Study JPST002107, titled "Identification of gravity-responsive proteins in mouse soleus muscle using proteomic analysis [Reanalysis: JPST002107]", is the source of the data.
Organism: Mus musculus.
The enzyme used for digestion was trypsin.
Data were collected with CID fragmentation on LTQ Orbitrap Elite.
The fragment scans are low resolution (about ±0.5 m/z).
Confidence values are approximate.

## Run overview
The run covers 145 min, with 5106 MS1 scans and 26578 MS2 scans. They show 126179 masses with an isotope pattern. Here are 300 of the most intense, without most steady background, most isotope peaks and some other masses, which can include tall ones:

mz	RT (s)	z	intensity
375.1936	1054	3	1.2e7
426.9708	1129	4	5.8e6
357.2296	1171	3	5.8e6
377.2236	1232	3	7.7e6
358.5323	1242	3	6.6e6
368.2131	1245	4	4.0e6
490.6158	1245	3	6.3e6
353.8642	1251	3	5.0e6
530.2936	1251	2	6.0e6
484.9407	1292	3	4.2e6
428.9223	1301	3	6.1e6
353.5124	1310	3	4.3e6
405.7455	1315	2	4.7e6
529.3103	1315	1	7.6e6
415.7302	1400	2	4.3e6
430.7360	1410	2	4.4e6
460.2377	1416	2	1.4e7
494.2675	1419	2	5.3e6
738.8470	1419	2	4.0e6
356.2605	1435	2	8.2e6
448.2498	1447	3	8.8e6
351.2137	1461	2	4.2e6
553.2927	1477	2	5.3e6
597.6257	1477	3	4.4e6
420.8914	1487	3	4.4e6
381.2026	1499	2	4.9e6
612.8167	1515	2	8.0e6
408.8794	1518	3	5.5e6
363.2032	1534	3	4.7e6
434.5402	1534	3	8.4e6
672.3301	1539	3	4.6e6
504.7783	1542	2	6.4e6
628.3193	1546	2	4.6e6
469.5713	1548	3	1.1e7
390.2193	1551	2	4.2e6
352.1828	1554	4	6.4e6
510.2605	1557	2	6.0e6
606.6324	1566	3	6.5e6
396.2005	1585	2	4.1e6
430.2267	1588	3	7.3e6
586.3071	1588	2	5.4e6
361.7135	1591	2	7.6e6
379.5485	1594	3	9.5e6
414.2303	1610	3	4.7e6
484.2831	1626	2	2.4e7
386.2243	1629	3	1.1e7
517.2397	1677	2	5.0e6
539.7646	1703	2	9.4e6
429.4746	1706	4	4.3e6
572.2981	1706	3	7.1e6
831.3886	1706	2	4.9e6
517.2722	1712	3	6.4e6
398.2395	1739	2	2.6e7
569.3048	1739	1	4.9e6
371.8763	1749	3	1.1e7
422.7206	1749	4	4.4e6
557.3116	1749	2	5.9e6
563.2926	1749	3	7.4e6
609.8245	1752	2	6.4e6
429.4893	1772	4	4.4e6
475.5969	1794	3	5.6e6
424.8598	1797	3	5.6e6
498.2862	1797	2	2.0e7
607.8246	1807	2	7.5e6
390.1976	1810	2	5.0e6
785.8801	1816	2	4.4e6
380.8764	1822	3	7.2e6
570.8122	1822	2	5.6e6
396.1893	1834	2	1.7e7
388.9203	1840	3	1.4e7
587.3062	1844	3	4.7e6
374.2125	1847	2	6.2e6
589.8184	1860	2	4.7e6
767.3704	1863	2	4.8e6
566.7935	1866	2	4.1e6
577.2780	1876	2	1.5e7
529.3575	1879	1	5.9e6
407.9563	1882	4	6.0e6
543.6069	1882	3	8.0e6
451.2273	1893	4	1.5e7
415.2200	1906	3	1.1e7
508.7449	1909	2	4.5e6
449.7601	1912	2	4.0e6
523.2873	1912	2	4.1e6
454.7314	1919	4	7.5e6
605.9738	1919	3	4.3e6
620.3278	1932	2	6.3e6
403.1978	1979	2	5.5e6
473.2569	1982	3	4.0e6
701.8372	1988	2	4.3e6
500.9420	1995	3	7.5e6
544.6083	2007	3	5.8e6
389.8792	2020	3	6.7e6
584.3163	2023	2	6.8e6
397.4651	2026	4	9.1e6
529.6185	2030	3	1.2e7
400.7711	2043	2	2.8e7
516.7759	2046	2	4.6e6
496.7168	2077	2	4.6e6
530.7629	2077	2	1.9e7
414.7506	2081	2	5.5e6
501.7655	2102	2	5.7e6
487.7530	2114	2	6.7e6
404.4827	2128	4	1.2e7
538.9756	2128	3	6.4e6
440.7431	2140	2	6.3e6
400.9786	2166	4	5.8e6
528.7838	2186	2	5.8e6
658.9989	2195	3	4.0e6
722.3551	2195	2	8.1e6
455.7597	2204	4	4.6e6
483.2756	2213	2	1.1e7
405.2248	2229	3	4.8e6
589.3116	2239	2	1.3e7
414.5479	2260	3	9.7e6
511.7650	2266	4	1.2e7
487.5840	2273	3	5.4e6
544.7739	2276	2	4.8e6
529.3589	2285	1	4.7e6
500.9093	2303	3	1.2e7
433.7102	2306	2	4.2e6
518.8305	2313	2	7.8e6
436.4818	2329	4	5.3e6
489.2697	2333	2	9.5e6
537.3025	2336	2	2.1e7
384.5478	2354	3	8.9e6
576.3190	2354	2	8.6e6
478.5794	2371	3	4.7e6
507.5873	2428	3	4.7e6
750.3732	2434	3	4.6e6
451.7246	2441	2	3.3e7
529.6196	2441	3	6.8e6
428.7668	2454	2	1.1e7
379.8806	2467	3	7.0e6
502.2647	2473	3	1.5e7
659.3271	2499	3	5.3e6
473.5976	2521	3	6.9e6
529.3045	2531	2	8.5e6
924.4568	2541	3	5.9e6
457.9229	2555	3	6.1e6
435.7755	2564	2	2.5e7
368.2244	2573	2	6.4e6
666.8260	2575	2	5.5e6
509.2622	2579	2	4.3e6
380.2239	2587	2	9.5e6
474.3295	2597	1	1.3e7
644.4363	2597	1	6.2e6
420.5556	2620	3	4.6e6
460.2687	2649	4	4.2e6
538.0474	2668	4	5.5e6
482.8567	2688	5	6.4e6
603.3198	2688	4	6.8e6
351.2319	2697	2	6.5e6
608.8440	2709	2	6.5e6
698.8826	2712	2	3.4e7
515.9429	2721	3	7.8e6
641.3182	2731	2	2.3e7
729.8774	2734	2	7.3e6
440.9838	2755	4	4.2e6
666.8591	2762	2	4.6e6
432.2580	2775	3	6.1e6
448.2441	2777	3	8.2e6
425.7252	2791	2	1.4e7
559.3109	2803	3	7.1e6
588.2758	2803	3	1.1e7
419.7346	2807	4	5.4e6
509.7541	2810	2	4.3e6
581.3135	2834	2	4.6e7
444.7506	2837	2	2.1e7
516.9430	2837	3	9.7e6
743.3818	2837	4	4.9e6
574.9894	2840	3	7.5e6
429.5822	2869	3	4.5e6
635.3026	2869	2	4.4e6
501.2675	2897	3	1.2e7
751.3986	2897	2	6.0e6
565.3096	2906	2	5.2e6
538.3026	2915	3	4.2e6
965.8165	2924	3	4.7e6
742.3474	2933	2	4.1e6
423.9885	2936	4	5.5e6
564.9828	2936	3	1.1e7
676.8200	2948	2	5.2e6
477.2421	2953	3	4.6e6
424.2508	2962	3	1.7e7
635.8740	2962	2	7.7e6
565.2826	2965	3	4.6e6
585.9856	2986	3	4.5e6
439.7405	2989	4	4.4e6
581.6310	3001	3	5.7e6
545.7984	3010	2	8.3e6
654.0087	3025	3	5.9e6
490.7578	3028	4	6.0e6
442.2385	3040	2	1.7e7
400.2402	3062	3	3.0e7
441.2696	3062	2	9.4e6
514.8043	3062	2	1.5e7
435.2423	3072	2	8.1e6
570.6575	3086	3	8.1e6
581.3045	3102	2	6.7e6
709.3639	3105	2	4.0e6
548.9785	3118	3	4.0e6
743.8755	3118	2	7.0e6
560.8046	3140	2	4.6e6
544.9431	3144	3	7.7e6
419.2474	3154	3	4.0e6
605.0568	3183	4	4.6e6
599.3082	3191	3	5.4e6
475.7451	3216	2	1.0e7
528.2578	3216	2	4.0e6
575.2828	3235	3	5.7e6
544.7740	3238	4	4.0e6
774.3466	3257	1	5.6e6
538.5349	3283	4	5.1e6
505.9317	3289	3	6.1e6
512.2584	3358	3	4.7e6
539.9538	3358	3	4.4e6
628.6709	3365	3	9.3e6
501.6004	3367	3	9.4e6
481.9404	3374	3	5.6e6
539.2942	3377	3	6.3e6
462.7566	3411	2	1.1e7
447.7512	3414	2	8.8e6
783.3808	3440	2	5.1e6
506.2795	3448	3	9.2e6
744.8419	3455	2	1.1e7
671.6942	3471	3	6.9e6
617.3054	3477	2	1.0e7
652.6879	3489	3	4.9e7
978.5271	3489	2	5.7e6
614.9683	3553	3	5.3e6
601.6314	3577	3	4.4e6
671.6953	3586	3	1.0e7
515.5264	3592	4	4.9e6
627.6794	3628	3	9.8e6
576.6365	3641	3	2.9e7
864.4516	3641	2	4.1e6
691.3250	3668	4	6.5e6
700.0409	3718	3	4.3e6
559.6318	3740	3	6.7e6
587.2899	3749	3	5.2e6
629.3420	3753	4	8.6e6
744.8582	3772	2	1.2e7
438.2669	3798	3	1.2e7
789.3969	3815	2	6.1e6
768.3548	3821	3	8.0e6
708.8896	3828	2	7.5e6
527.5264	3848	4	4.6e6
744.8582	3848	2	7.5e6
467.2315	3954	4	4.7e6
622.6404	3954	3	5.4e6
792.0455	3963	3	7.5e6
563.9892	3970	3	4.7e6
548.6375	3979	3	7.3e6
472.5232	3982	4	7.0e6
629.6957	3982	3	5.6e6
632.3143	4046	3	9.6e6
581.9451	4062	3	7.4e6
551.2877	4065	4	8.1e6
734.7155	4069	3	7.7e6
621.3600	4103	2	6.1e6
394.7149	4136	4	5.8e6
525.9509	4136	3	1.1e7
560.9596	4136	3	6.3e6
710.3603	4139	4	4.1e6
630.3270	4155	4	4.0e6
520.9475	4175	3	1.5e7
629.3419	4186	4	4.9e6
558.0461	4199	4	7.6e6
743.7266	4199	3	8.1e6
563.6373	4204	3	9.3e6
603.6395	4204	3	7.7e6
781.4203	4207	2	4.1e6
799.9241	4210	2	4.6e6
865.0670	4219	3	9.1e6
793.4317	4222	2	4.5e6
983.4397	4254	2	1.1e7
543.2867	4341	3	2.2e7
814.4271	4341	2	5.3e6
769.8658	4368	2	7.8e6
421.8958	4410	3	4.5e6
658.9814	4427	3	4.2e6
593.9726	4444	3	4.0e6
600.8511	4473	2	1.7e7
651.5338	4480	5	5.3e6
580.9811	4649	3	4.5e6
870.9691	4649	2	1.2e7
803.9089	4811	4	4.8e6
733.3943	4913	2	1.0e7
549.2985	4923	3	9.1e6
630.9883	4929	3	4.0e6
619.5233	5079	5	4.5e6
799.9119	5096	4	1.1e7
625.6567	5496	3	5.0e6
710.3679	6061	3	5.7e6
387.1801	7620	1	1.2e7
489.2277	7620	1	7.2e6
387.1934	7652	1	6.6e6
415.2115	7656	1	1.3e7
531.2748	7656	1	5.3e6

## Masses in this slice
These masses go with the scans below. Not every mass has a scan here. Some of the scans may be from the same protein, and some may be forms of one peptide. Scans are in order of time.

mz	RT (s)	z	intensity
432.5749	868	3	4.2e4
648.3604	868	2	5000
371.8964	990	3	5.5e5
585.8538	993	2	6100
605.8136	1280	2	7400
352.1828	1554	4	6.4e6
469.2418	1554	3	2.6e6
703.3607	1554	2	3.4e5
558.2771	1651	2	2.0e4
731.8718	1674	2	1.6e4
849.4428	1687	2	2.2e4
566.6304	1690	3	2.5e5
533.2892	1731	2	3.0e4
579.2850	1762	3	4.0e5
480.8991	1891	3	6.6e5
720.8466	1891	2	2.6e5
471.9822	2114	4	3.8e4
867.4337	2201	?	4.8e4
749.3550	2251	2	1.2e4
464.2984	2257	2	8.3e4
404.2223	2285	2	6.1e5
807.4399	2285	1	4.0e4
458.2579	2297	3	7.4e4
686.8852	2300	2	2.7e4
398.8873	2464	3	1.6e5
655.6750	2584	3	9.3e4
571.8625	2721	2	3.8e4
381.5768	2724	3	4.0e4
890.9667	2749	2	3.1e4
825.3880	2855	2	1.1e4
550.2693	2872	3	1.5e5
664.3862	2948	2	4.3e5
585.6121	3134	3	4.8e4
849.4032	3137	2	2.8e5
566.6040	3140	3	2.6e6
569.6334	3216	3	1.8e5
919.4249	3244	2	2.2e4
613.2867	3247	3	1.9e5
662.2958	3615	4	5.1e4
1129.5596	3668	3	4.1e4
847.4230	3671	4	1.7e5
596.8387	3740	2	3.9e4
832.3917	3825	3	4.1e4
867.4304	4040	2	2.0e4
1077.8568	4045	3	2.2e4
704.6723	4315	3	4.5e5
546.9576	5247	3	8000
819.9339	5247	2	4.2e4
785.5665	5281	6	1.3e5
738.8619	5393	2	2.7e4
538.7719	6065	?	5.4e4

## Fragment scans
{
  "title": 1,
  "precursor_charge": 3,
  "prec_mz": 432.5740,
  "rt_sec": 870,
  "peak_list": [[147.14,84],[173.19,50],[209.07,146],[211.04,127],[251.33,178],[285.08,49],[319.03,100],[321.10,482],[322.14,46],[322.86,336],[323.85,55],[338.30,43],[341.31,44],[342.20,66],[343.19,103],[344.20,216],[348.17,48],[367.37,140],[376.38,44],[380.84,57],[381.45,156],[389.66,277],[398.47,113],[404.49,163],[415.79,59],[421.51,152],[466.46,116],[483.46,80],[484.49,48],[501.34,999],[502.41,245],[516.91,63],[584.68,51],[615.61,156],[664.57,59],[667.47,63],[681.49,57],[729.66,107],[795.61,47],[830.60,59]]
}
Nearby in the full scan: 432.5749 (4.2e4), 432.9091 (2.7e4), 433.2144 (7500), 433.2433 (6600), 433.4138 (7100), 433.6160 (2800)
Likeliest peptide: KTHVTNNPGTVK
Certainty: 99%
Matched peaks: y5+ = 501.34, y5+ M+1 = 502.41, y5++ = 251.33, y4+ = 404.49, y6+ = 615.61, b3+ = 367.37, b4+ = 466.46, b7++ = 398.47, y7+ = 729.66, y1+ = 147.14, y5-H2O+ = 483.46, b10-H2O++ = 516.91, y8++ = 415.79, y8+ = 830.60, b6-NH3+ = 664.57, b6+ = 681.49, y11++ = 584.68, b7+ = 795.61, b6++ = 341.31

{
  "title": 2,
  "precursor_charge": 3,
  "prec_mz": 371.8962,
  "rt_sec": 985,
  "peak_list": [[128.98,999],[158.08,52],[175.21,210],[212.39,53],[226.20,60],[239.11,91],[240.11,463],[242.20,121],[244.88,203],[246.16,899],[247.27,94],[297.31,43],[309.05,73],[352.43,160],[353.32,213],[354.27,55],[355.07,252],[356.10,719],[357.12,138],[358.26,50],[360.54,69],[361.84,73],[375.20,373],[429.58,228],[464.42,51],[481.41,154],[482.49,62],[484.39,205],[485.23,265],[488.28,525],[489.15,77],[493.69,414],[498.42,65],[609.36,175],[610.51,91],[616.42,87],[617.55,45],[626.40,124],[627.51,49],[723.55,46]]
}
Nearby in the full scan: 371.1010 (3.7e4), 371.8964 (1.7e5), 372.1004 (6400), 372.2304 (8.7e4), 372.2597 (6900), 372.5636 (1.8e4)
Likeliest peptide: KQIQKLEAR
Certainty: 50%
Lower-ranked matches: KQLQKLEAR (confidence 50%)
The sequence fits with Ile and with Leu.
Matched peaks for the leading candidate: b2++ = 128.98, y2+ = 246.16, y4+ = 488.28, b2-NH3+ = 240.11, y8++ = 493.69, y3+ = 375.20, y7++ = 429.58, b3-NH3+ = 353.32, y1+ = 175.21, y8-H2O++ = 484.39, y4++ = 244.88, b5-NH3+ = 609.36, b5+ = 626.40, b2-H2O+ = 239.11, b5-NH3+ M+1 = 610.51, y5+ = 616.42, y4+ M+1 = 489.15, b4+ = 498.42, b3-NH3+ M+1 = 354.27, y1-NH3+ = 158.08, b5+ M+1 = 627.51, y5+ M+1 = 617.55

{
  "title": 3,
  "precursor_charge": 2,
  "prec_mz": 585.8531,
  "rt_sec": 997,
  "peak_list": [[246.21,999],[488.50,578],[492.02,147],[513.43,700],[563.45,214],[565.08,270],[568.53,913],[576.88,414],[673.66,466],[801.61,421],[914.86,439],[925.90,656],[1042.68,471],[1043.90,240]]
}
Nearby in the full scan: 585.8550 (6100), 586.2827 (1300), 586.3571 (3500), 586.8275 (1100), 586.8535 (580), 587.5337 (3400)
Likeliest peptide: KQIQK(cam)LEAR
Certainty: 35%
Lower-ranked matches: KQLQK(cam)LEAR (confidence 35%); none of these (confidence 30%)
The sequence fits with Ile and with Leu.
Matched peaks for the leading candidate: y2+ = 246.21, b7+ = 925.90, y4+ = 488.50, y8+ = 1042.68, y5+ = 673.66, y7+ = 914.86, y6+ = 801.61, prec-H2O++ = 576.88

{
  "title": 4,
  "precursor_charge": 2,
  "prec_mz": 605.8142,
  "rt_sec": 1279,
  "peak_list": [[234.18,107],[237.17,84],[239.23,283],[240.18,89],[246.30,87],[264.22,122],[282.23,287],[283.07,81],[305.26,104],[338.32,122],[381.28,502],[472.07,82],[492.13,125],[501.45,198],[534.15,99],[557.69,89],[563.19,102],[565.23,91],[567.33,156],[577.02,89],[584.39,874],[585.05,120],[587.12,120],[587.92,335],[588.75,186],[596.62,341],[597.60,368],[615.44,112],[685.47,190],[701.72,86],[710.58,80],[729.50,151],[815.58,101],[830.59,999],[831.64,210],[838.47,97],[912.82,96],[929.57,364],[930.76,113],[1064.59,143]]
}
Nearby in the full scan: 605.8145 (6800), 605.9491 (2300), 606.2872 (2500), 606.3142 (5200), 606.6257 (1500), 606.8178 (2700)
Against scan 1, the neutral mass is about 85.09 Da lighter. The peaks in common include that scan's y5+, y6+, y7+ and y8+. Shifted by that mass: that scan's b3+ to 282.23 (b2+ here), b4+ to 381.28 (b3+ here).
Likeliest peptide: (carb)-THVTNNPGTVK
Certainty: 85%
Lower-ranked matches: none of these (confidence 15%)
Matched peaks: y8+ = 830.59, b3+ = 381.28, y9+ = 929.57, prec-H2O++ = 596.62, b2+ = 282.23, y8+ M+1 = 831.64, y5+ = 501.45, y7+ = 729.50, b10+ = 1064.59, b2-H2O+ = 264.22, y9+ M+1 = 930.76, y6+ = 615.44, y10++ = 534.15, y2+ = 246.30

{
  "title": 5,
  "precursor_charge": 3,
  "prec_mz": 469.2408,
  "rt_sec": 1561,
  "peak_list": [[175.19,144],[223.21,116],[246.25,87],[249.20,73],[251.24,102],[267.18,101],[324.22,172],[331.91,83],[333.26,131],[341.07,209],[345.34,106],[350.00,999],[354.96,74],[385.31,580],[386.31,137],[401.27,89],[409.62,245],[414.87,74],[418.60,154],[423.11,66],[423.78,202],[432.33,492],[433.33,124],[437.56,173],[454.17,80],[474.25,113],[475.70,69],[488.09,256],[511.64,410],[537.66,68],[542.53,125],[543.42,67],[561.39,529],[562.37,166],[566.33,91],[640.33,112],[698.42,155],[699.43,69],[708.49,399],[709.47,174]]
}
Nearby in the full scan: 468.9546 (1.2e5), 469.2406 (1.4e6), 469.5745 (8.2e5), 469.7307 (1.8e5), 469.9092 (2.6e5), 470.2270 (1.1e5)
Likeliest peptide: LRDWHHEVSAR
Certainty: 99%
Matched peaks: y6++ = 350.00, b3+ = 385.31, y5+ = 561.39, y4+ = 432.33, y8++ = 511.64, b5+ = 708.49, b7++ = 488.09, b5+ M+1 = 709.47, y5+ M+1 = 562.37, y6+ = 698.42, y7++ = 418.60, y1+ = 175.19, b3+ M+1 = 386.31, y3+ = 333.26, y4+ M+1 = 433.33, y2+ = 246.25, b5++ = 354.96, y6+ M+1 = 699.43, b8++ = 537.66

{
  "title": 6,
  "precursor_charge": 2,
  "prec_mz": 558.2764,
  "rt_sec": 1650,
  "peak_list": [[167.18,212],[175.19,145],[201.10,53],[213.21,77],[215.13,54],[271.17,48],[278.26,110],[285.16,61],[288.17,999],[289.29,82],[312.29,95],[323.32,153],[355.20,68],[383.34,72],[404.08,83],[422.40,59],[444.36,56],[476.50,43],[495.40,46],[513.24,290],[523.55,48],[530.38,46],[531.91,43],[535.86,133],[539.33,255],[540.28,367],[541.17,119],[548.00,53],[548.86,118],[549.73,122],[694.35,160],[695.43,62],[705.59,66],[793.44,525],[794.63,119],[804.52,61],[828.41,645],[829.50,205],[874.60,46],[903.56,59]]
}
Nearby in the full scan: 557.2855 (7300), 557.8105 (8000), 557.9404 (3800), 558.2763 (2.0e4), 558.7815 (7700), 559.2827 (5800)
Likeliest peptide: (cam)-HKVC(cam)MDLR
Certainty: 35%
Lower-ranked matches: H(cam)KVC(cam)MDLR (confidence 20%); HK(cam)VC(cam)MDLR (confidence 15%); none of these (confidence 30%)
The peaks do not settle the modification site.
Matched peaks for the leading candidate: y2+ = 288.17, b6+ = 828.41, y6+ = 793.44, a1+ = 167.18, b6+ M+1 = 829.50, y5+ = 694.35, b2+ = 323.32, y1+ = 175.19, y6+ M+1 = 794.63, b3+ = 422.40, y7-H2O+ = 903.56, y2-NH3+ = 271.17

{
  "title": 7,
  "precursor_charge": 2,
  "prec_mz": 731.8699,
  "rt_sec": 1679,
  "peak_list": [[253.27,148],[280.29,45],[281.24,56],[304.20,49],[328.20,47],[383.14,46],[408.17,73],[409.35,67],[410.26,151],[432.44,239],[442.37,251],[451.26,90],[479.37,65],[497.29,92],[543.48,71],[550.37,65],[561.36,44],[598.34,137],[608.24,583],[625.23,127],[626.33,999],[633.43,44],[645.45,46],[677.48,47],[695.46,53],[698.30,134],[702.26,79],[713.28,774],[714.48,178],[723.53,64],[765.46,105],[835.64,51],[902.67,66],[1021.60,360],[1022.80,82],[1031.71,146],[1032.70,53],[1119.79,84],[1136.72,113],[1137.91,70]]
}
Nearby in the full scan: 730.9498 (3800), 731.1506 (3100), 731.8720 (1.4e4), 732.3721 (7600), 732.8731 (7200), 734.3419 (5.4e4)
Compared with scan 5, the neutral mass is about 57.02 Da heavier. Shared peaks include that scan's y4+, y5+ and y6+. Moved by the same mass: scan 5's b3+ to 442.37, b5+ to 765.46.
Likeliest peptide: (cam)-LRDWHHEVSAR
Certainty: 60%
Lower-ranked matches: LRD(cam)WHHEVSAR (confidence 10%); none of these (confidence 30%)
The peaks do not settle the modification site.
Matched peaks for the leading candidate: y8+ = 1021.60, b3+ = 442.37, y4+ = 432.44, b7+ = 1031.71, y6+ = 698.30, y9+ = 1136.72, b5+ = 765.46, y8+ M+1 = 1022.80, y5-H2O+ = 543.48, y9+ M+1 = 1137.91, b6+ = 902.67, y5++ = 281.24, b7+ M+1 = 1032.70, y7+ = 835.64, y5+ = 561.36

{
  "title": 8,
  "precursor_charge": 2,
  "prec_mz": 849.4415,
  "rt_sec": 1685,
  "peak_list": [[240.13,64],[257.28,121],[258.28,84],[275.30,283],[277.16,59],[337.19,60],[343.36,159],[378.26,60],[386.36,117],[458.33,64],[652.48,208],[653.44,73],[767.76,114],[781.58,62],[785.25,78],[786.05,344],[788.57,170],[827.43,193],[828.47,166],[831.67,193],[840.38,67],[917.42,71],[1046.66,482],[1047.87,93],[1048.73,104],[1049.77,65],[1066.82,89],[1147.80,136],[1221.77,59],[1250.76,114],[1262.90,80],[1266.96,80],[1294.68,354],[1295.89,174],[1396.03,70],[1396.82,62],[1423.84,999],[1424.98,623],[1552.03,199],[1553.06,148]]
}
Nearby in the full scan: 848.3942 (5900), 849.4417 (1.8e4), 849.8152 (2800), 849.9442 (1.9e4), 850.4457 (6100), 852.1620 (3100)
Likeliest peptide: TTSTLQREETFEKK
Certainty: 99%
Matched peaks: b12+ = 1423.84, b12+ M+1 = 1424.98, b9+ = 1046.66, b11+ = 1294.68, y2+ = 275.30, y5+ = 652.48, b13+ = 1552.03, b7+ = 788.57, b13+ M+1 = 1553.06, b10+ = 1147.80, y2-H2O+ = 257.28, y3-H2O+ = 386.36, y8-H2O+ = 1048.73, y8+ = 1066.82, y5+ M+1 = 653.44, y8-H2O+ M+1 = 1049.77, y6+ = 781.58

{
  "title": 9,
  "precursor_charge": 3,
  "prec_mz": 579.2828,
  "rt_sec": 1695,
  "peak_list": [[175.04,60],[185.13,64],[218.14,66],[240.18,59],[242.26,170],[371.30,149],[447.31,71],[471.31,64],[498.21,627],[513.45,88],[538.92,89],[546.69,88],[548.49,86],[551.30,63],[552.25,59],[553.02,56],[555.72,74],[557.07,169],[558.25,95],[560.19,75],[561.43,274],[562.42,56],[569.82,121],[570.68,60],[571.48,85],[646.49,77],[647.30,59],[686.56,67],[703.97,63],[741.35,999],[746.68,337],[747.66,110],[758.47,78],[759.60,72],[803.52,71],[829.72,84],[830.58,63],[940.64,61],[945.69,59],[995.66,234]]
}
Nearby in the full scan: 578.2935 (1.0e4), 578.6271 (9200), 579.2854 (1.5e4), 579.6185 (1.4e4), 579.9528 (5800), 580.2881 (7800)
Likeliest peptide: QNKAEGLGM(ox)VTEEGTR
Certainty: 90%
Matched peaks: b7+ = 741.35, y9++ = 498.21, y9+ = 995.66, b3+ = 371.30, b5+ = 571.48, y1+ = 175.04, b9+ = 945.69

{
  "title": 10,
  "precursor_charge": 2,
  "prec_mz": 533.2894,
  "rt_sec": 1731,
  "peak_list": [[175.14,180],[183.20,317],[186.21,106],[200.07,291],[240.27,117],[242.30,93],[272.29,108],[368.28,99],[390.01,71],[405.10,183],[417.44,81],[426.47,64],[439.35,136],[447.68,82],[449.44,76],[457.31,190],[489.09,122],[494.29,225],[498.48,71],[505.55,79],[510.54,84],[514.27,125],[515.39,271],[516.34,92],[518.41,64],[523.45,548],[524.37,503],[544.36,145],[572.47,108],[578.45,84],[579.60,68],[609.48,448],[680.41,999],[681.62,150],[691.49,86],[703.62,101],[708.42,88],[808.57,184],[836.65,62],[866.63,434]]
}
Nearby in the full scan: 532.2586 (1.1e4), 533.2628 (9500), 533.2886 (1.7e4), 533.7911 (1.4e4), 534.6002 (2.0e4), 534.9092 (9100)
Likeliest peptide: no peptide assigned

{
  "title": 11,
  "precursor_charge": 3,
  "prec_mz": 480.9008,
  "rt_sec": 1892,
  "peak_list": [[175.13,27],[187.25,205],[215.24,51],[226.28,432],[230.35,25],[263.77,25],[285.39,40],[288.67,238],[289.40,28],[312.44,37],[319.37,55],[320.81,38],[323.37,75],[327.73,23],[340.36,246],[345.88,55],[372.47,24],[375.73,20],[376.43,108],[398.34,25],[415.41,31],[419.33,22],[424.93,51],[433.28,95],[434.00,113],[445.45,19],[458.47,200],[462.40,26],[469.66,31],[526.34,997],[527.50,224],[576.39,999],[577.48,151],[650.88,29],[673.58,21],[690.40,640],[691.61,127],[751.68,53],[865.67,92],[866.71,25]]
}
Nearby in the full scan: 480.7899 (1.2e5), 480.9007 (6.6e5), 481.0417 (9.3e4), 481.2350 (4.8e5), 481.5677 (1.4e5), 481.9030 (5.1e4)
Likeliest peptide: HFIQPQNPC(cam)GSR
Certainty: 99%
Matched peaks: y5+ = 576.39, b4+ = 526.34, y6+ = 690.40, y5++ = 288.67, b4+ M+1 = 527.50, y8++ = 458.47, y5+ M+1 = 577.48, b6++ = 376.43, b7++ = 433.28, b7+ = 865.67, y3+ = 319.37, y6++ = 345.88, b6+ = 751.68, b2+ = 285.39, b5++ = 312.44, y1+ = 175.13, y4-NH3+ = 462.40, b7+ M+1 = 866.71, b3+ = 398.34, b4++ = 263.77

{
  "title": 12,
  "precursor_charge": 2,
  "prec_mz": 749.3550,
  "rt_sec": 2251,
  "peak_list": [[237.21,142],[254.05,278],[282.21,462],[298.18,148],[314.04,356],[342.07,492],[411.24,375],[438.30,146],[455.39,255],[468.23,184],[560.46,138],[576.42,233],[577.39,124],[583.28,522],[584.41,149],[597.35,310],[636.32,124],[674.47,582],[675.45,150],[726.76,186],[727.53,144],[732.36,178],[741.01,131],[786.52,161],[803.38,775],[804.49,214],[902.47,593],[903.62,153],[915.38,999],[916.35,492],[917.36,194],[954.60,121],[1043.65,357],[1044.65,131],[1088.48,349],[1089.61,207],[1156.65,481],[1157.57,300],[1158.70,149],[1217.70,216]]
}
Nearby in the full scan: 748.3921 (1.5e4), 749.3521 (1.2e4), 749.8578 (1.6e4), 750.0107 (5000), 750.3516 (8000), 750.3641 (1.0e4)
Likeliest peptide: H(cam)FIQPQNPC(cam)GSR
Certainty: 25%
Lower-ranked matches: (cam)-HFIQPQNPC(cam)GSR (confidence 10%); none of these (confidence 65%)
The peaks do not settle the modification site.
Matched peaks for the leading candidate: y8+ = 915.38, b4+ = 583.28, b2+ = 342.07, y8+ M+1 = 916.35, y10+ = 1156.65, y9+ = 1043.65, a2+ = 314.04, y10+ M+1 = 1157.57, b3+ = 455.39, y5+ = 576.42, b4+ M+1 = 584.41, y9+ M+1 = 1044.65

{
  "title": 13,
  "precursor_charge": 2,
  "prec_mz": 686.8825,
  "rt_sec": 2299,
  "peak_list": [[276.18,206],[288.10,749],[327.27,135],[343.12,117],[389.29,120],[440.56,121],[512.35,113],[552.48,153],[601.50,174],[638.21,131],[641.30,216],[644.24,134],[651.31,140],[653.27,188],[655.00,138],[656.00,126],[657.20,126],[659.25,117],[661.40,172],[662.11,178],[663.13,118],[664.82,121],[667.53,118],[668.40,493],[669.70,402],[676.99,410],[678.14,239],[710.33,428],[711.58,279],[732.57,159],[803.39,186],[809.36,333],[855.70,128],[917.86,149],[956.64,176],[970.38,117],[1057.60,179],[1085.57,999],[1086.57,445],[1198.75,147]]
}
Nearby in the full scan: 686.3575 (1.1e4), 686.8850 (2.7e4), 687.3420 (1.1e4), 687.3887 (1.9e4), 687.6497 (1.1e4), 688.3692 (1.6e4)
Likeliest peptide: AVRENATLTELR
Certainty: 99%
Matched peaks: b10+ = 1085.57, y2+ = 288.10, b10+ M+1 = 1086.57, b6+ = 641.30, y7+ = 803.39, a10+ = 1057.60, b9+ = 956.64, y6+ = 732.57, b5-H2O+ = 552.48, b11+ = 1198.75, b3+ = 327.27, b8+ = 855.70

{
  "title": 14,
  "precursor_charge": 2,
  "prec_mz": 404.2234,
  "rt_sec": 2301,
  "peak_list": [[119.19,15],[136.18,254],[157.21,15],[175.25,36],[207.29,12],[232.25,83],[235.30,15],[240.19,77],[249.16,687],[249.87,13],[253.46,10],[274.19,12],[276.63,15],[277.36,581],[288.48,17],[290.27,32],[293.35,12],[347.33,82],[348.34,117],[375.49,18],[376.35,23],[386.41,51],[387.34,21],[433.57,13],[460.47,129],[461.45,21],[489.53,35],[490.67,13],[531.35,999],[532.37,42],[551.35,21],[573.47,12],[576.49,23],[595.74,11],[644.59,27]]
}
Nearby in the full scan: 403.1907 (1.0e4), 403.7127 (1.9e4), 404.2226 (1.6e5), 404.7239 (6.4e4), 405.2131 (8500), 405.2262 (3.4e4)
Likeliest peptide: YLALN(deam)GR
Certainty: 99%
Matched peaks: y5+ = 531.35, a2+ = 249.16, b2+ = 277.36, y4+ = 460.47, b3+ = 348.34, y2+ = 232.25, y3+ = 347.33, y5+ M+1 = 532.37, y1+ = 175.25, y6+ = 644.59, b5+ = 576.49, b4+ = 461.45

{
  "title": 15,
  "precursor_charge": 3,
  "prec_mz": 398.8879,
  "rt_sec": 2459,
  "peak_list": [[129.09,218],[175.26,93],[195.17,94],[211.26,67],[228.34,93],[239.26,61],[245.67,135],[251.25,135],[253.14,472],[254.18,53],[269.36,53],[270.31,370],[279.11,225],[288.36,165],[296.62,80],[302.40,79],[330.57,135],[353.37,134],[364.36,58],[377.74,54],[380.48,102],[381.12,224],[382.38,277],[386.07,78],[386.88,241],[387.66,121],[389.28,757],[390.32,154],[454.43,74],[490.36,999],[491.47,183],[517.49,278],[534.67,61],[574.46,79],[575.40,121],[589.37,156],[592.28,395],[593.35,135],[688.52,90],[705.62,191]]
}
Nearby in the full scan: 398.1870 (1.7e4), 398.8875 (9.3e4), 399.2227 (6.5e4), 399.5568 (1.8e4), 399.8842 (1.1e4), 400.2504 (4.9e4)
Likeliest peptide: (cam)-QKYDITTLR
Certainty: 45%
Lower-ranked matches: QK(cam)YDITTLR (confidence 15%); QKYD(cam)ITTLR (confidence 15%); none of these (confidence 25%)
The peaks do not settle the modification site.
Matched peaks for the leading candidate: y4+ = 490.36, y3+ = 389.28, b4+ = 592.28, y2-H2O+ = 270.31, y4+ M+1 = 491.47, y2+ or b4-NH3++ = 288.36, y3+ M+1 = 390.32, b4+ M+1 = 593.35, y4++ = 245.67, b5++ = 353.37, y3++ = 195.17, y1+ = 175.26, b4++ = 296.62, y5++ = 302.40, b7++ = 454.43, b3++ = 239.26

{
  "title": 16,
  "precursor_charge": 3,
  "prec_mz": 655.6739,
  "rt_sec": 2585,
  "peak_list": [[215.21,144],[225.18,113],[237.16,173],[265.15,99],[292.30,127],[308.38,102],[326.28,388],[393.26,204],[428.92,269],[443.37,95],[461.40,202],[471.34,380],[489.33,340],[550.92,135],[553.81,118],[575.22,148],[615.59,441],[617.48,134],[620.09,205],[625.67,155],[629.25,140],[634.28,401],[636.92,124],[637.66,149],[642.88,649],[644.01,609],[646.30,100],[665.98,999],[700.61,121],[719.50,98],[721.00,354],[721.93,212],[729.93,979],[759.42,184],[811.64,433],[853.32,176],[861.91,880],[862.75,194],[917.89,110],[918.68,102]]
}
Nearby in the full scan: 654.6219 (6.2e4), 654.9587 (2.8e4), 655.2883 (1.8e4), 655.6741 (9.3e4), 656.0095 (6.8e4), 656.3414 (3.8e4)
Likeliest peptide: ELTYQTEEDRK(cam)NILR
Certainty: 35%
Lower-ranked matches: ELTYQTEEDRK(cam)NLLR (confidence 35%); none of these (confidence 30%)
The sequence fits with Ile and with Leu.
Matched peaks for the leading candidate: y10++ = 665.98, y11++ = 729.93, y13++ = 861.91, y9++ = 615.59, y12++ = 811.64, y6++ = 428.92, y13+++ = 575.22, a2+ = 215.21, y8++ = 550.92, y5+ = 700.61, b2-H2O+ = 225.18

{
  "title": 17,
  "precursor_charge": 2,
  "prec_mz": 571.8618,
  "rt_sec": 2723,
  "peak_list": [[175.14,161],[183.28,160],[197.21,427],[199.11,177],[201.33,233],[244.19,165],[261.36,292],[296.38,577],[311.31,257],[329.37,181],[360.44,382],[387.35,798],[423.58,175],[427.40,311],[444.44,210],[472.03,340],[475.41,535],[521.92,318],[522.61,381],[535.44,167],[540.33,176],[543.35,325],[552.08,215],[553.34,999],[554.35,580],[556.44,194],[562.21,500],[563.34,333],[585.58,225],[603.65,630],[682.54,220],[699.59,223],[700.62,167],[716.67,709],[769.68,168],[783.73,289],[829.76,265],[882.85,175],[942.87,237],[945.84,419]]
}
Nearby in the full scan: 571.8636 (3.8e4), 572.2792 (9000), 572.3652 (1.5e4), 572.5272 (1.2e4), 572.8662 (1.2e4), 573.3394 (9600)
Likeliest peptide: VTLLIKDVNK
Certainty: 99%
Matched peaks: y6+ = 716.67, y5+ = 603.65, b3-H2O+ = 296.38, y4+ = 475.41, y3+ = 360.44, y9++ or b5-H2O+ = 522.61, y8++ = 472.03, b4+ = 427.40, y2+ = 261.36, b7+ = 783.73, y7+ = 829.76, y8+ = 942.87, b2+ = 201.33, y5-H2O+ = 585.58, y6-NH3+ = 699.59, b8+ = 882.85, b2-H2O+ = 183.28

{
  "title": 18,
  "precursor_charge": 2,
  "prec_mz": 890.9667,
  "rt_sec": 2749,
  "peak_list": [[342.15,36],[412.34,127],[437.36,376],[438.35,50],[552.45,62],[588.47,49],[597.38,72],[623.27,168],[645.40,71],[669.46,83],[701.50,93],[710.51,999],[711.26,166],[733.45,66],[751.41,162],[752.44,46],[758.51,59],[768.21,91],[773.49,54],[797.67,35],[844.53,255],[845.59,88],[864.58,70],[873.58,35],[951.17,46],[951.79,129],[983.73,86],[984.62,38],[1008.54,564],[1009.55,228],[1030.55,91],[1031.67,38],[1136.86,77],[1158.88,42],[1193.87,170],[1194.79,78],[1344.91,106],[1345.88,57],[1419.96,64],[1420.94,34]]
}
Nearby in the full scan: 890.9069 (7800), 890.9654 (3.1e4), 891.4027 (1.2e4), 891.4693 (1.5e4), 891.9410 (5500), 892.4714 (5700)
Likeliest peptide: VFDPEGKGSLKADYVR
Certainty: 99%
Matched peaks: y13++ = 710.51, y9+ = 1008.54, y3+ = 437.36, y9+ M+1 = 1009.55, y11+ = 1193.87, y5+ = 623.27, y6+ = 751.41, y8+ = 951.79, b13+ = 1344.91, y13-H2O++ = 701.50, y14++ = 768.21, b10+ = 1030.55, y11+ M+1 = 1194.79, y10+ = 1136.86, y11++ = 597.38, b6+ = 645.40, y7+ = 864.58, y6-H2O+ = 733.45, y13+ = 1419.96, y4+ = 552.45, b13+ M+1 = 1345.88, b7+ = 773.49, y3+ M+1 = 438.35, y6+ M+1 = 752.44, b11+ = 1158.88, b10+ M+1 = 1031.67, y13+ M+1 = 1420.94

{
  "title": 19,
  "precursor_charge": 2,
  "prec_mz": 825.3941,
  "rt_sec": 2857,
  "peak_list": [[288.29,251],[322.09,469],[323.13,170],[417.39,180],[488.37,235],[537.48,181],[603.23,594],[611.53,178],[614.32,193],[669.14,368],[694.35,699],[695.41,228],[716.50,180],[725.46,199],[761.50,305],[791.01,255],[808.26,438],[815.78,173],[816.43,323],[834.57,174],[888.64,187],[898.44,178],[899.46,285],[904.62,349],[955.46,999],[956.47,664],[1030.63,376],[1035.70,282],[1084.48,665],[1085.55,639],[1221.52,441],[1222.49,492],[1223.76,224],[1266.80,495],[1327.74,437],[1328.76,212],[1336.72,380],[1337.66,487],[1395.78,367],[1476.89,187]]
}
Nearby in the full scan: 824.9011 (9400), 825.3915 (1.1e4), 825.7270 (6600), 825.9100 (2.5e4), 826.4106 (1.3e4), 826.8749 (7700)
Likeliest peptide: VTN(deam)LHEGHFYEFR
Certainty: 75%
Lower-ranked matches: VTNLHEGHFYEFR selected as M+1 (confidence 10%)
Matched peaks for the leading candidate: y7+ = 955.46, y8+ = 1084.48, y7+ M+1 = 956.47, y2+ = 322.09, y9+ = 1221.52, prec-H2O++ = 816.43, y5+ = 761.50, a3+ = 288.29, y11++ = 725.46, y4+ = 614.32, y11-H2O++ = 716.50, y6+ = 898.44, y9++ = 611.53

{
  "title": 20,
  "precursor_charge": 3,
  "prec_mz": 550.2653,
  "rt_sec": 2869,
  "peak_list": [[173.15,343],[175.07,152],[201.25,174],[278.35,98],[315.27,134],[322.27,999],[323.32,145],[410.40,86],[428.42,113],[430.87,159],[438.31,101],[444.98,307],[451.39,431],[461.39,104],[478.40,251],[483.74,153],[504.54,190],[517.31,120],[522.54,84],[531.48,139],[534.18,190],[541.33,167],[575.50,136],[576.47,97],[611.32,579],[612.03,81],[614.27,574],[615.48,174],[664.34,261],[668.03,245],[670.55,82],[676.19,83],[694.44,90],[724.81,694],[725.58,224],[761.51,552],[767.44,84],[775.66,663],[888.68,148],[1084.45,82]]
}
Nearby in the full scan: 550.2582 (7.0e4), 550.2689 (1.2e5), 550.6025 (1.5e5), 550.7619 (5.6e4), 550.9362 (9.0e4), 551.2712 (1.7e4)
Likeliest peptide: VTNLHEGHFYEFR
Certainty: 99%
Matched peaks: y2+ = 322.27, y11++ = 724.81, y12++ = 775.66, y9++ = 611.32, y4+ = 614.27, y5+ = 761.51, y3+ = 451.39, a2+ = 173.15, b8++ = 444.98, b11++ = 664.34, y7++ = 478.40, y10++ = 668.03, b2+ = 201.25, y11+++ = 483.74, b8+ = 888.68, b3+ = 315.27, b4+ = 428.42, b6+ = 694.44, b4-H2O+ = 410.40, y8+ = 1084.45

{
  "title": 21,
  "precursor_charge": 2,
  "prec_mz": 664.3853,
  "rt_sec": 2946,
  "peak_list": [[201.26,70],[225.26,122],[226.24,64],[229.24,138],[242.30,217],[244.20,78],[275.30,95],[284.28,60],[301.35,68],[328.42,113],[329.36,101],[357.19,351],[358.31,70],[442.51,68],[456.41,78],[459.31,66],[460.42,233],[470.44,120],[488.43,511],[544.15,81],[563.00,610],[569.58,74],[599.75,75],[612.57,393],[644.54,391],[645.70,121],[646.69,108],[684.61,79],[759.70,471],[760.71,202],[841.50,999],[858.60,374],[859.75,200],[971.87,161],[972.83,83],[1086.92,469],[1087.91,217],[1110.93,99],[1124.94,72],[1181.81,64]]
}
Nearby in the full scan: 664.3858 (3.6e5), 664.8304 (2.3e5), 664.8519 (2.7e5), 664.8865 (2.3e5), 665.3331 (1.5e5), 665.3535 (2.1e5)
Likeliest peptide: LQDLVDK(cam)LQAK
Certainty: 75%
Lower-ranked matches: none of these (confidence 25%)
Matched peaks: y6+ = 759.70, y9+ = 1086.92, y5+ = 644.54, y7+ = 858.60, b3+ = 357.19, y9+ M+1 = 1087.91, b2+ = 242.30, y6+ M+1 = 760.71, y7+ M+1 = 859.75, y8+ = 971.87, b2-NH3+ = 225.26, y5+ M+1 = 645.70, b4+ = 470.44, y3-H2O+ = 328.42, b9+ = 1110.93, y8+ M+1 = 972.83, y9++ = 544.15, b6+ = 684.61, b5+ = 569.58, b3+ M+1 = 358.31, y2-NH3+ = 201.26, y4+ = 459.31, b10+ = 1181.81

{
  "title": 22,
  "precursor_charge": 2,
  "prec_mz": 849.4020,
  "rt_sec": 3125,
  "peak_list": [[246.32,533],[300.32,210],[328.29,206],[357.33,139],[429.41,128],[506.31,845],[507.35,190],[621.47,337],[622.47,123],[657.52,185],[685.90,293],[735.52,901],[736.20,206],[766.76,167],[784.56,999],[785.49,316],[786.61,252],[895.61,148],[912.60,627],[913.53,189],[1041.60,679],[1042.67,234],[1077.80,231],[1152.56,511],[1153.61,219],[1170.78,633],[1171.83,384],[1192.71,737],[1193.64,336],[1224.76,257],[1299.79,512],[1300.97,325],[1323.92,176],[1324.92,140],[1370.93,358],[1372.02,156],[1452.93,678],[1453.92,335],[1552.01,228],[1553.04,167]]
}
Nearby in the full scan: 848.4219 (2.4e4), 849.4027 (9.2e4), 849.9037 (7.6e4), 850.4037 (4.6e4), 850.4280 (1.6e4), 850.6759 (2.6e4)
Likeliest peptide: IDVAEEEKYDMEVK
Certainty: 99%
Matched peaks: y6+ = 784.56, y12++ = 735.52, y4+ = 506.31, b10+ = 1192.71, y8+ = 1041.60, b12+ = 1452.93, y9+ = 1170.78, y7+ = 912.60, y2+ = 246.32, y10+ = 1299.79, y9+ M+1 = 1171.83, y11+ = 1370.93, y5+ = 621.47, b10+ M+1 = 1193.64, b12+ M+1 = 1453.92, y10+ M+1 = 1300.97, y6+ M+1 = 785.49, y11++ = 685.90, y8+ M+1 = 1042.67, b9+ = 1077.80, b13+ = 1552.01, a3+ = 300.32, b3+ = 328.29, y4+ M+1 = 507.35, y7+ M+1 = 913.53, b6+ = 657.52, b11+ = 1323.92, b13+ M+1 = 1553.04, y11+ M+1 = 1372.02, y7-NH3+ = 895.61, b11+ M+1 = 1324.92, y3-H2O+ = 357.33, y5+ M+1 = 622.47

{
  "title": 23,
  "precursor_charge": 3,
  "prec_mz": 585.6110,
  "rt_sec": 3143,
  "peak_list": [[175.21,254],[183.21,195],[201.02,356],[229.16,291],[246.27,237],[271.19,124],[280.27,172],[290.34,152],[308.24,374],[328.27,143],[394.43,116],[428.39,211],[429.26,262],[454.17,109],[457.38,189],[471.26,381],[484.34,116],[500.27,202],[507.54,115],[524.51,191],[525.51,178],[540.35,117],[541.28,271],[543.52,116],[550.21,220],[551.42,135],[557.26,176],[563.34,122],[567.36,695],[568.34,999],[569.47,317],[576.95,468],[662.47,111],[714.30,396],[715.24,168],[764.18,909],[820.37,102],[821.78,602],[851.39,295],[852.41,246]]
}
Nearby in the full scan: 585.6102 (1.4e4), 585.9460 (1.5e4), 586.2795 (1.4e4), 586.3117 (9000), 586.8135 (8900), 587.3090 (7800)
Likeliest peptide: no reliable match

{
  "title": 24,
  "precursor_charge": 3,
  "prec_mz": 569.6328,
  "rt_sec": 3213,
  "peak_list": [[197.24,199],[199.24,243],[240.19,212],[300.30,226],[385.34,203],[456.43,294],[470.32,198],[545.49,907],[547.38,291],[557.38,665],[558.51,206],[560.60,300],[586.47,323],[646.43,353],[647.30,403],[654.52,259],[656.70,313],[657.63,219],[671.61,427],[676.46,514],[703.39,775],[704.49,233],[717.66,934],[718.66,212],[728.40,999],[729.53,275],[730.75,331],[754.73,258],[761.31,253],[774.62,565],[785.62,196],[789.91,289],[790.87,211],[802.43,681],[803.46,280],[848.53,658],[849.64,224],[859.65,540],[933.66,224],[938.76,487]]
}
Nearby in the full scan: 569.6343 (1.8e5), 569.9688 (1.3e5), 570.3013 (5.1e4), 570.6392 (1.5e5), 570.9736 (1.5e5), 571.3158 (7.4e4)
Likeliest peptide: KAITD(cam)AAMMAEELKK
Certainty: 45%
Lower-ranked matches: K(cam)AITDAAMMAEELKK (confidence 10%); KAITDAAMMAEELK(cam)K (confidence 5%); none of these (confidence 40%)
The peaks do not settle the modification site.
Matched peaks for the leading candidate: b7+ = 728.40, y6+ = 717.66, y7+ = 848.53, b8+ = 859.65, y11++ = 647.30, y5+ = 646.43, b5+ = 586.47, y14++ = 789.91, b7+ M+1 = 729.53, y13++ = 754.73, y7+ M+1 = 849.64, y6+ M+1 = 718.66

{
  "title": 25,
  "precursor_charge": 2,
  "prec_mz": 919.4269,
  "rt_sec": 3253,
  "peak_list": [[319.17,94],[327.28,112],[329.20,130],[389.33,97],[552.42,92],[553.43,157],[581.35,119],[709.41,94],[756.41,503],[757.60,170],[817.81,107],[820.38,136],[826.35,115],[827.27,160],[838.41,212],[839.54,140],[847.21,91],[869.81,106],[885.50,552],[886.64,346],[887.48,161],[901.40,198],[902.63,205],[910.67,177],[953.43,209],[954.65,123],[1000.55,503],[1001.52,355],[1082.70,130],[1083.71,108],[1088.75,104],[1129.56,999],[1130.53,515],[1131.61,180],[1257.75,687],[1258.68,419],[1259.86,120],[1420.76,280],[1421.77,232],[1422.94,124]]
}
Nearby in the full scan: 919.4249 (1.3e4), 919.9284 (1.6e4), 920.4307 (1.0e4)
Likeliest peptide: VSC(cam)AYKEDEGFYTIR
Certainty: 99%
Matched peaks: y9+ = 1129.56, y10+ = 1257.75, y7+ = 885.50, y9+ M+1 = 1130.53, y8+ = 1000.55, y6+ = 756.41, y10+ M+1 = 1258.68, y8+ M+1 = 1001.52, y7+ M+1 = 886.64, y11+ = 1420.76, y11+ M+1 = 1421.77, b7+ = 838.41, b8+ = 953.43, prec-H2O++ = 910.67, y6+ M+1 = 757.60, b7+ M+1 = 839.54, b7-H2O+ = 820.38, b3-H2O+ = 329.20, b5+ = 581.35, y13++ = 826.35, y3+ = 389.33, b6+ = 709.41, a3+ = 319.17, y4+ = 552.42

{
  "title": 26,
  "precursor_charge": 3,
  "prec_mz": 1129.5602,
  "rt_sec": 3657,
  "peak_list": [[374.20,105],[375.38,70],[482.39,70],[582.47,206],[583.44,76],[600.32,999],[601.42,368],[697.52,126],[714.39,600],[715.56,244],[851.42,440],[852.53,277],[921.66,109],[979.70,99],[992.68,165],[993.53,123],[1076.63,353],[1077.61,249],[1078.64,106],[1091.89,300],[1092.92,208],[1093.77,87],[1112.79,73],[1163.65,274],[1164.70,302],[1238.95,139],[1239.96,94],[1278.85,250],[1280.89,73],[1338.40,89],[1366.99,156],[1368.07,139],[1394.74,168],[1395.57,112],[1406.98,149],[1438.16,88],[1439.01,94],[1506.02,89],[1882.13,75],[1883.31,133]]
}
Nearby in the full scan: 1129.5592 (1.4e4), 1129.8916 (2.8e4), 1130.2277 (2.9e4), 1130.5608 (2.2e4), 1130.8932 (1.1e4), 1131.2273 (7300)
Likeliest peptide: RLLGPQNAAAVFQAQNSDVQDSPQHNPEQAR
Certainty: 99%
Matched peaks: y5+ = 600.32, y6+ = 714.39, y7+ = 851.42, y5+ M+1 = 601.42, y9+ = 1076.63, b11+ = 1091.89, y7+ M+1 = 852.53, y10+ = 1163.65, y11+ = 1278.85, y9+ M+1 = 1077.61, y6+ M+1 = 715.56, b11+ M+1 = 1092.92, y10++ or y5-H2O+ = 582.47, b10+ = 992.68, b13+ = 1366.99, y12+ = 1406.98, b12+ = 1238.95, b13+ M+1 = 1368.07, y6-NH3+ = 697.52, b10+ M+1 = 993.53, b9+ = 921.66, y3+ = 374.20, y8+ = 979.70, b14+ M+1 = 1439.01, b12+ M+1 = 1239.96, y13+ = 1506.02, b14+ = 1438.16, b18+ = 1882.13, b21++ = 1112.79

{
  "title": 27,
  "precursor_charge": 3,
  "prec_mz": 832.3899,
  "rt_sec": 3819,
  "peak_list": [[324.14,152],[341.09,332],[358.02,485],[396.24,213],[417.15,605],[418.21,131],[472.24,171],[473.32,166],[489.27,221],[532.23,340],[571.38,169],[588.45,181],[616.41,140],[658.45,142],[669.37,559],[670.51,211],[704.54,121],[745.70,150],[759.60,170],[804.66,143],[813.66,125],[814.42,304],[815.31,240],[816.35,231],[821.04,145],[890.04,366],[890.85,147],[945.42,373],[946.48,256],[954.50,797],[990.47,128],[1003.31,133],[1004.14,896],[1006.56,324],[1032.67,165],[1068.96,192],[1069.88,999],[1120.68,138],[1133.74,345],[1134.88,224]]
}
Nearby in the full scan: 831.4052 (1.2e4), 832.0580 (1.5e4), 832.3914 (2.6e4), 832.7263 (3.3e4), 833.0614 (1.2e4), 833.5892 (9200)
Likeliest peptide: NNEMVQFNTDRISLYHDNAGR selected as M+1
Certainty: 55%
Lower-ranked matches: NNEMVQ(deam)FNTDRISLYHDNAGR (confidence 30%); none of these (confidence 15%)
The 1 Da shift has two readings: isotope or deamidation.
Matched peaks for the leading candidate: y4+ = 417.15, y6+ = 669.37, b3+ = 358.02, y8+ = 945.42, y15++ = 890.04, y19++ = 1133.74, y5+ = 532.23, b3-NH3+ = 341.09, y8+ M+1 = 946.48, b4+ or b8++ = 489.27, y6+ M+1 = 670.51, y18++ = 1068.96, b10-H2O++ or b5+ = 588.45, y13++ = 759.60, y9+ = 1032.67, y17++ = 1003.31, y4+ M+1 = 418.21

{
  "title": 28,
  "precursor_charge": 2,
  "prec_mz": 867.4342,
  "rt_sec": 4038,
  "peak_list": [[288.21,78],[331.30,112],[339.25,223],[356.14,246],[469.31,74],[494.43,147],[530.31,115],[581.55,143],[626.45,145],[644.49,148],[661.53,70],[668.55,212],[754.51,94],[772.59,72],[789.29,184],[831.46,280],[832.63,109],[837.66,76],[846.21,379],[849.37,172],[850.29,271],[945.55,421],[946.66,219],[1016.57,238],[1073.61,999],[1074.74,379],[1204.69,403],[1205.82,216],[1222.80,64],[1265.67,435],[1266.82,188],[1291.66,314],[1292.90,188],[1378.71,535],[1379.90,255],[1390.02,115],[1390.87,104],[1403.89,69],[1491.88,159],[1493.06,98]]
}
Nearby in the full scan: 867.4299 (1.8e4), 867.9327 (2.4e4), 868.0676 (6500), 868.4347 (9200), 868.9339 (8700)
Likeliest peptide: (carb)-KALSSMGANYSSYLAK
Certainty: 75%
Lower-ranked matches: K(carb)ALSSMGANYSSYLAK (confidence 10%)
The peaks do not settle the modification site.
Matched peaks for the leading candidate: y10+ = 1073.61, y13+ = 1378.71, y8+ = 945.55, y11+ = 1204.69, y10+ M+1 = 1074.74, y12+ = 1291.66, y7+ = 831.46, y13+ M+1 = 1379.90, y9+ = 1016.57, b3-NH3+ = 339.25, y8+ M+1 = 946.66, y11+ M+1 = 1205.82, y6+ = 668.55, y14+ = 1491.88, b6-NH3+ = 644.49, y4+ = 494.43, y5+ = 581.55, b5+ = 530.31, y3+ = 331.30, y7+ M+1 = 832.63, y14+ M+1 = 1493.06, b8-NH3+ = 772.59, b6+ = 661.53, b13+ = 1403.89, b12-H2O+ = 1222.80

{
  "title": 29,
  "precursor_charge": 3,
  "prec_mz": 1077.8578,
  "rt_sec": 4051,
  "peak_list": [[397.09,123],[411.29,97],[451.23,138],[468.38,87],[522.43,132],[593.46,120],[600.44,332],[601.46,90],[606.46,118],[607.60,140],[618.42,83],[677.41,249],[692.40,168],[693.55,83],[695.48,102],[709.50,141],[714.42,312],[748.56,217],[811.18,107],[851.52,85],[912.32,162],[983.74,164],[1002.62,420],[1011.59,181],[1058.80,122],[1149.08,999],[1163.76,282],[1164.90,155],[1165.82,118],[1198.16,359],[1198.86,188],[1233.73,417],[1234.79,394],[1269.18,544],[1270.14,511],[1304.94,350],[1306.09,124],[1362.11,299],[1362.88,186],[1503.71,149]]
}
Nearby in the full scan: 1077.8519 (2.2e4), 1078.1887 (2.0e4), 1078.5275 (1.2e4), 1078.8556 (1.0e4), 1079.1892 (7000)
Likeliest peptide: LLGPQNAAAVFQAQN(deam)SDVQDSPQHNPEQAR
Certainty: 30%
Lower-ranked matches: LLGPQNAAAVFQAQNSDVQ(deam)DSPQHNPEQAR (confidence 20%); LLGPQNAAAVFQAQNSDVQDSPQ(deam)HNPEQAR (confidence 15%); LLGPQNAAAVFQAQ(deam)NSDVQDSPQHNPEQAR (confidence 10%); none of these (confidence 25%)
The peaks do not settle the modification site.
Matched peaks for the leading candidate: y20++ = 1149.08, y28+++ or y18-H2O++ = 1002.62, y24++ = 1304.94, y5+ = 600.44, y6+ = 714.42, y25++ = 1362.11, y10+ = 1163.76, b7-NH3+ = 677.41, b8-NH3+ = 748.56, y21++ = 1198.86, y18++ = 1011.59, y27+++ = 983.74, y16++ = 912.32, y10+ M+1 = 1164.90, b6-NH3+ = 606.46, y14++ = 811.18, y5+ M+1 = 601.46, b10++ = 468.38, y7+ = 851.52

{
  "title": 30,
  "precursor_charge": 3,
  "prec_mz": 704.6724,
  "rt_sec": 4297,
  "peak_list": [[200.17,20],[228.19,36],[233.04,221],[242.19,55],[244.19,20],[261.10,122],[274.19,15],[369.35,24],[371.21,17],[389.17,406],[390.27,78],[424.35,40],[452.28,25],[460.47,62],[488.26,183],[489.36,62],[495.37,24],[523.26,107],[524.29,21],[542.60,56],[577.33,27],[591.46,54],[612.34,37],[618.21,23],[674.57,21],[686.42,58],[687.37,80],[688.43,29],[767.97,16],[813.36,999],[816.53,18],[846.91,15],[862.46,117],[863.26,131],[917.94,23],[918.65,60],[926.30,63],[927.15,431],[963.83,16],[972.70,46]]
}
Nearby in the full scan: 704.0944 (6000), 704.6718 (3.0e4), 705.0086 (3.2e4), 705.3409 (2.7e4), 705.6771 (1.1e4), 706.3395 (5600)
Likeliest peptide: FIQVPENMSIEEGRFC(cam)R
Certainty: 90%
Matched peaks: y13++ = 813.36, b3+ = 389.17, a2+ = 233.04, b4+ = 488.26, b2+ = 261.10, y14++ = 862.46, b3+ M+1 = 390.27, y15++ = 926.30, b4+ M+1 = 489.36, y9++ = 577.33

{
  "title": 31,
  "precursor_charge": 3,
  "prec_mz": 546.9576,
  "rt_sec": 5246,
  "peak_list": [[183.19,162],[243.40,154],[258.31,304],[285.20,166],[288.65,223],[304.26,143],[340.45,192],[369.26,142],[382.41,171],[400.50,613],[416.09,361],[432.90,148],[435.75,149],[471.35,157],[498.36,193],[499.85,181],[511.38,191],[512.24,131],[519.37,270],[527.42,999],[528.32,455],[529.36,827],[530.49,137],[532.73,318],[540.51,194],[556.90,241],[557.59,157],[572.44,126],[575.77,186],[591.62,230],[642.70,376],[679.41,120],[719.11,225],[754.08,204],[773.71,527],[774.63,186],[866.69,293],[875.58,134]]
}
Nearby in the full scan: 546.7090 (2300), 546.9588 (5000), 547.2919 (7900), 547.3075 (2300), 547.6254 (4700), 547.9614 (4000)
Likeliest peptide: MAPNIPLEMELPGVK
Certainty: 90%
Matched peaks: b5+ = 527.42, y4+ = 400.50, y7+ = 773.71, b5+ M+1 = 528.32, y6+ = 642.70, b8+ = 866.69, y10++ = 556.90, y13++ = 719.11, y7+ M+1 = 774.63, y4-H2O+ = 382.41, b7++ = 369.26

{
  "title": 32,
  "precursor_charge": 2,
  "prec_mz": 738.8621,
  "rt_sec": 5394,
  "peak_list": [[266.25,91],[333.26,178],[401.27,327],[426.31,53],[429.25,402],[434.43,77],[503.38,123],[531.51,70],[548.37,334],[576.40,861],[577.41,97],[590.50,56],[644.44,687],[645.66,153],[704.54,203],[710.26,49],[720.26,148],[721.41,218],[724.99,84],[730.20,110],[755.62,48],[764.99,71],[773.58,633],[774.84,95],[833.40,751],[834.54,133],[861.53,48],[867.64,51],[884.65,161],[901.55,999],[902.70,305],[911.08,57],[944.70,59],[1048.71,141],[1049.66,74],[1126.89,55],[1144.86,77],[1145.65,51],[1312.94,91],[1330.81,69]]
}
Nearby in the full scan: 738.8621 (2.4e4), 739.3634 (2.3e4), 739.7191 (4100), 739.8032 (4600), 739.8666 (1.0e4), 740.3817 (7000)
Likeliest peptide: (pyro)-QGPYFQEPLTWK
Certainty: 99%
Matched peaks: y7+ = 901.55, b5+ = 576.40, b7+ = 833.40, y5+ = 644.44, y6+ = 773.58, b4+ = 429.25, a5+ = 548.37, a4+ = 401.27, y7+ M+1 = 902.70, b6+ = 704.54, y2+ = 333.26, y7-NH3+ = 884.65, y8+ = 1048.71, b7+ M+1 = 834.54, prec-H2O++ = 730.20, b5+ M+1 = 577.41, b3+ = 266.25, y3+ = 434.43, b10+ = 1144.86, y8+ M+1 = 1049.66, b11+ = 1330.81, b10-H2O+ = 1126.89, y6-H2O+ = 755.62

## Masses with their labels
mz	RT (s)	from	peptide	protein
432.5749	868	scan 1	KTHVTNNPGTVK	Pdlim5
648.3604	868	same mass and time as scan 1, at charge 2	KTHVTNNPGTVK	Pdlim5
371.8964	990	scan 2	KQIQKLEAR (I or L uncertain)	Myh2 (or a close relative)
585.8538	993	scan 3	KQIQK(cam)LEAR (only a guess)	Myh2 (or a close relative), if the peptide is right
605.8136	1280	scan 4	(carb)-THVTNNPGTVK	Pdlim5
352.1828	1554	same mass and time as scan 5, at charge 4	LRDWHHEVSAR	Pdlim5
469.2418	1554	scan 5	LRDWHHEVSAR	Pdlim5
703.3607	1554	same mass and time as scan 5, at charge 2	LRDWHHEVSAR	Pdlim5
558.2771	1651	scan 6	(cam)-HKVC(cam)MDLR (only a guess)	Tnni2, if the peptide is right
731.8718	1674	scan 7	(cam)-LRDWHHEVSAR (uncertain)	Pdlim5, if the peptide is right
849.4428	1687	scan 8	TTSTLQREETFEKK	Myom1
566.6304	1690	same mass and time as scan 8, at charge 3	TTSTLQREETFEKK	Myom1
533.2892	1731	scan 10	unknown	-
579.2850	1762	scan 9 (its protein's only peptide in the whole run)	QNKAEGLGM(ox)VTEEGTR	Ryr3 (rests on one peptide)
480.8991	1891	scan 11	HFIQPQNPC(cam)GSR	Myot
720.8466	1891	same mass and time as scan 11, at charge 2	HFIQPQNPC(cam)GSR	Myot
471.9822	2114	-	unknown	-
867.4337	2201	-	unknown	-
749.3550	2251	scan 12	H(cam)FIQPQNPC(cam)GSR (only a guess)	Myot, if the peptide is right
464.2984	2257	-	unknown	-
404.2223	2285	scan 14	YLALN(deam)GR	Myot
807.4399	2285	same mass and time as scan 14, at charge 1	YLALN(deam)GR	Myot
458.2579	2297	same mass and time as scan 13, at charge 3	AVRENATLTELR	Tmod4
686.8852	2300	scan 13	AVRENATLTELR	Tmod4
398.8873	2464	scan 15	(cam)-QKYDITTLR (only a guess)	Tnnt3, if the peptide is right
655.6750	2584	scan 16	ELTYQTEEDRK(cam)NILR (only a guess)	Myh2 (or a close relative), if the peptide is right
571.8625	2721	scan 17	VTLLIKDVNK	Myot
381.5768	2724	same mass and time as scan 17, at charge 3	VTLLIKDVNK	Myot
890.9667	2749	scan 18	VFDPEGKGSLKADYVR	Myl2
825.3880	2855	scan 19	VTN(deam)LHEGHFYEFR (modification uncertain)	Myom3
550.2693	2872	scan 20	VTNLHEGHFYEFR	Myom3
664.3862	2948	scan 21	LQDLVDK(cam)LQAK (uncertain)	Myh2 (or a close relative), if the peptide is right
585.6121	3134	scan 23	unknown	-
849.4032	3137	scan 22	IDVAEEEKYDMEVK	Tnni2
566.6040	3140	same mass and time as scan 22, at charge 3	IDVAEEEKYDMEVK	Tnni2
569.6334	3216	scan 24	KAITD(cam)AAMMAEELKK (only a guess)	Myh2 (or a close relative), if the peptide is right
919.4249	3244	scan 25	VSC(cam)AYKEDEGFYTIR	Myom3
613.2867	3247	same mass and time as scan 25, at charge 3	VSC(cam)AYKEDEGFYTIR	Myom3
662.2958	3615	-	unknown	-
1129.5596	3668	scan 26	RLLGPQNAAAVFQAQNSDVQDSPQHNPEQAR	Myot
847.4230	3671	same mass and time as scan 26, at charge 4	RLLGPQNAAAVFQAQNSDVQDSPQHNPEQAR	Myot
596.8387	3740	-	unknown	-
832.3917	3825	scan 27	NNEMVQFNTDRISLYHDNAGR selected as M+1 (uncertain)	Myot
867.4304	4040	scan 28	(carb)-KALSSMGANYSSYLAK (site uncertain)	Tnnt3
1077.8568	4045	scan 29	LLGPQNAAAVFQAQN(deam)SDVQDSPQHNPEQAR (only a guess)	Myot, if the peptide is right
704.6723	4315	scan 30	FIQVPENMSIEEGRFC(cam)R	Myot
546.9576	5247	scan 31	MAPNIPLEMELPGVK	Pdlim3
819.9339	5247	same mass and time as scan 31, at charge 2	MAPNIPLEMELPGVK	Pdlim3
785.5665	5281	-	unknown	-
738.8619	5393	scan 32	(pyro)-QGPYFQEPLTWK	Myom3
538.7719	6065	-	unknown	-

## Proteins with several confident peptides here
- Scans 1, 4 and 5: 3 peptides of PDZ and LIM domain 5 (Pdlim5, Q9CRA2). These scans cover residues 98-109 and 199-209 of its 214 residues. Scan 7 may belong here too.
- Scans 11, 14, 17, 26, 27 and 30: 6 peptides of Myotilin (Myot, Q9JIF9). These scans cover residues 9-20, 187-217, 250-266, 383-413 and 461-467 of its 496 residues. Scans 12 and 29 may belong here too.
- Scans 19, 20, 25 and 32: 3 peptides of Myomesin-3 (Myom3, A2ABU4). These scans cover residues 333-347, 763-775 and 1120-1131 of its 1439 residues.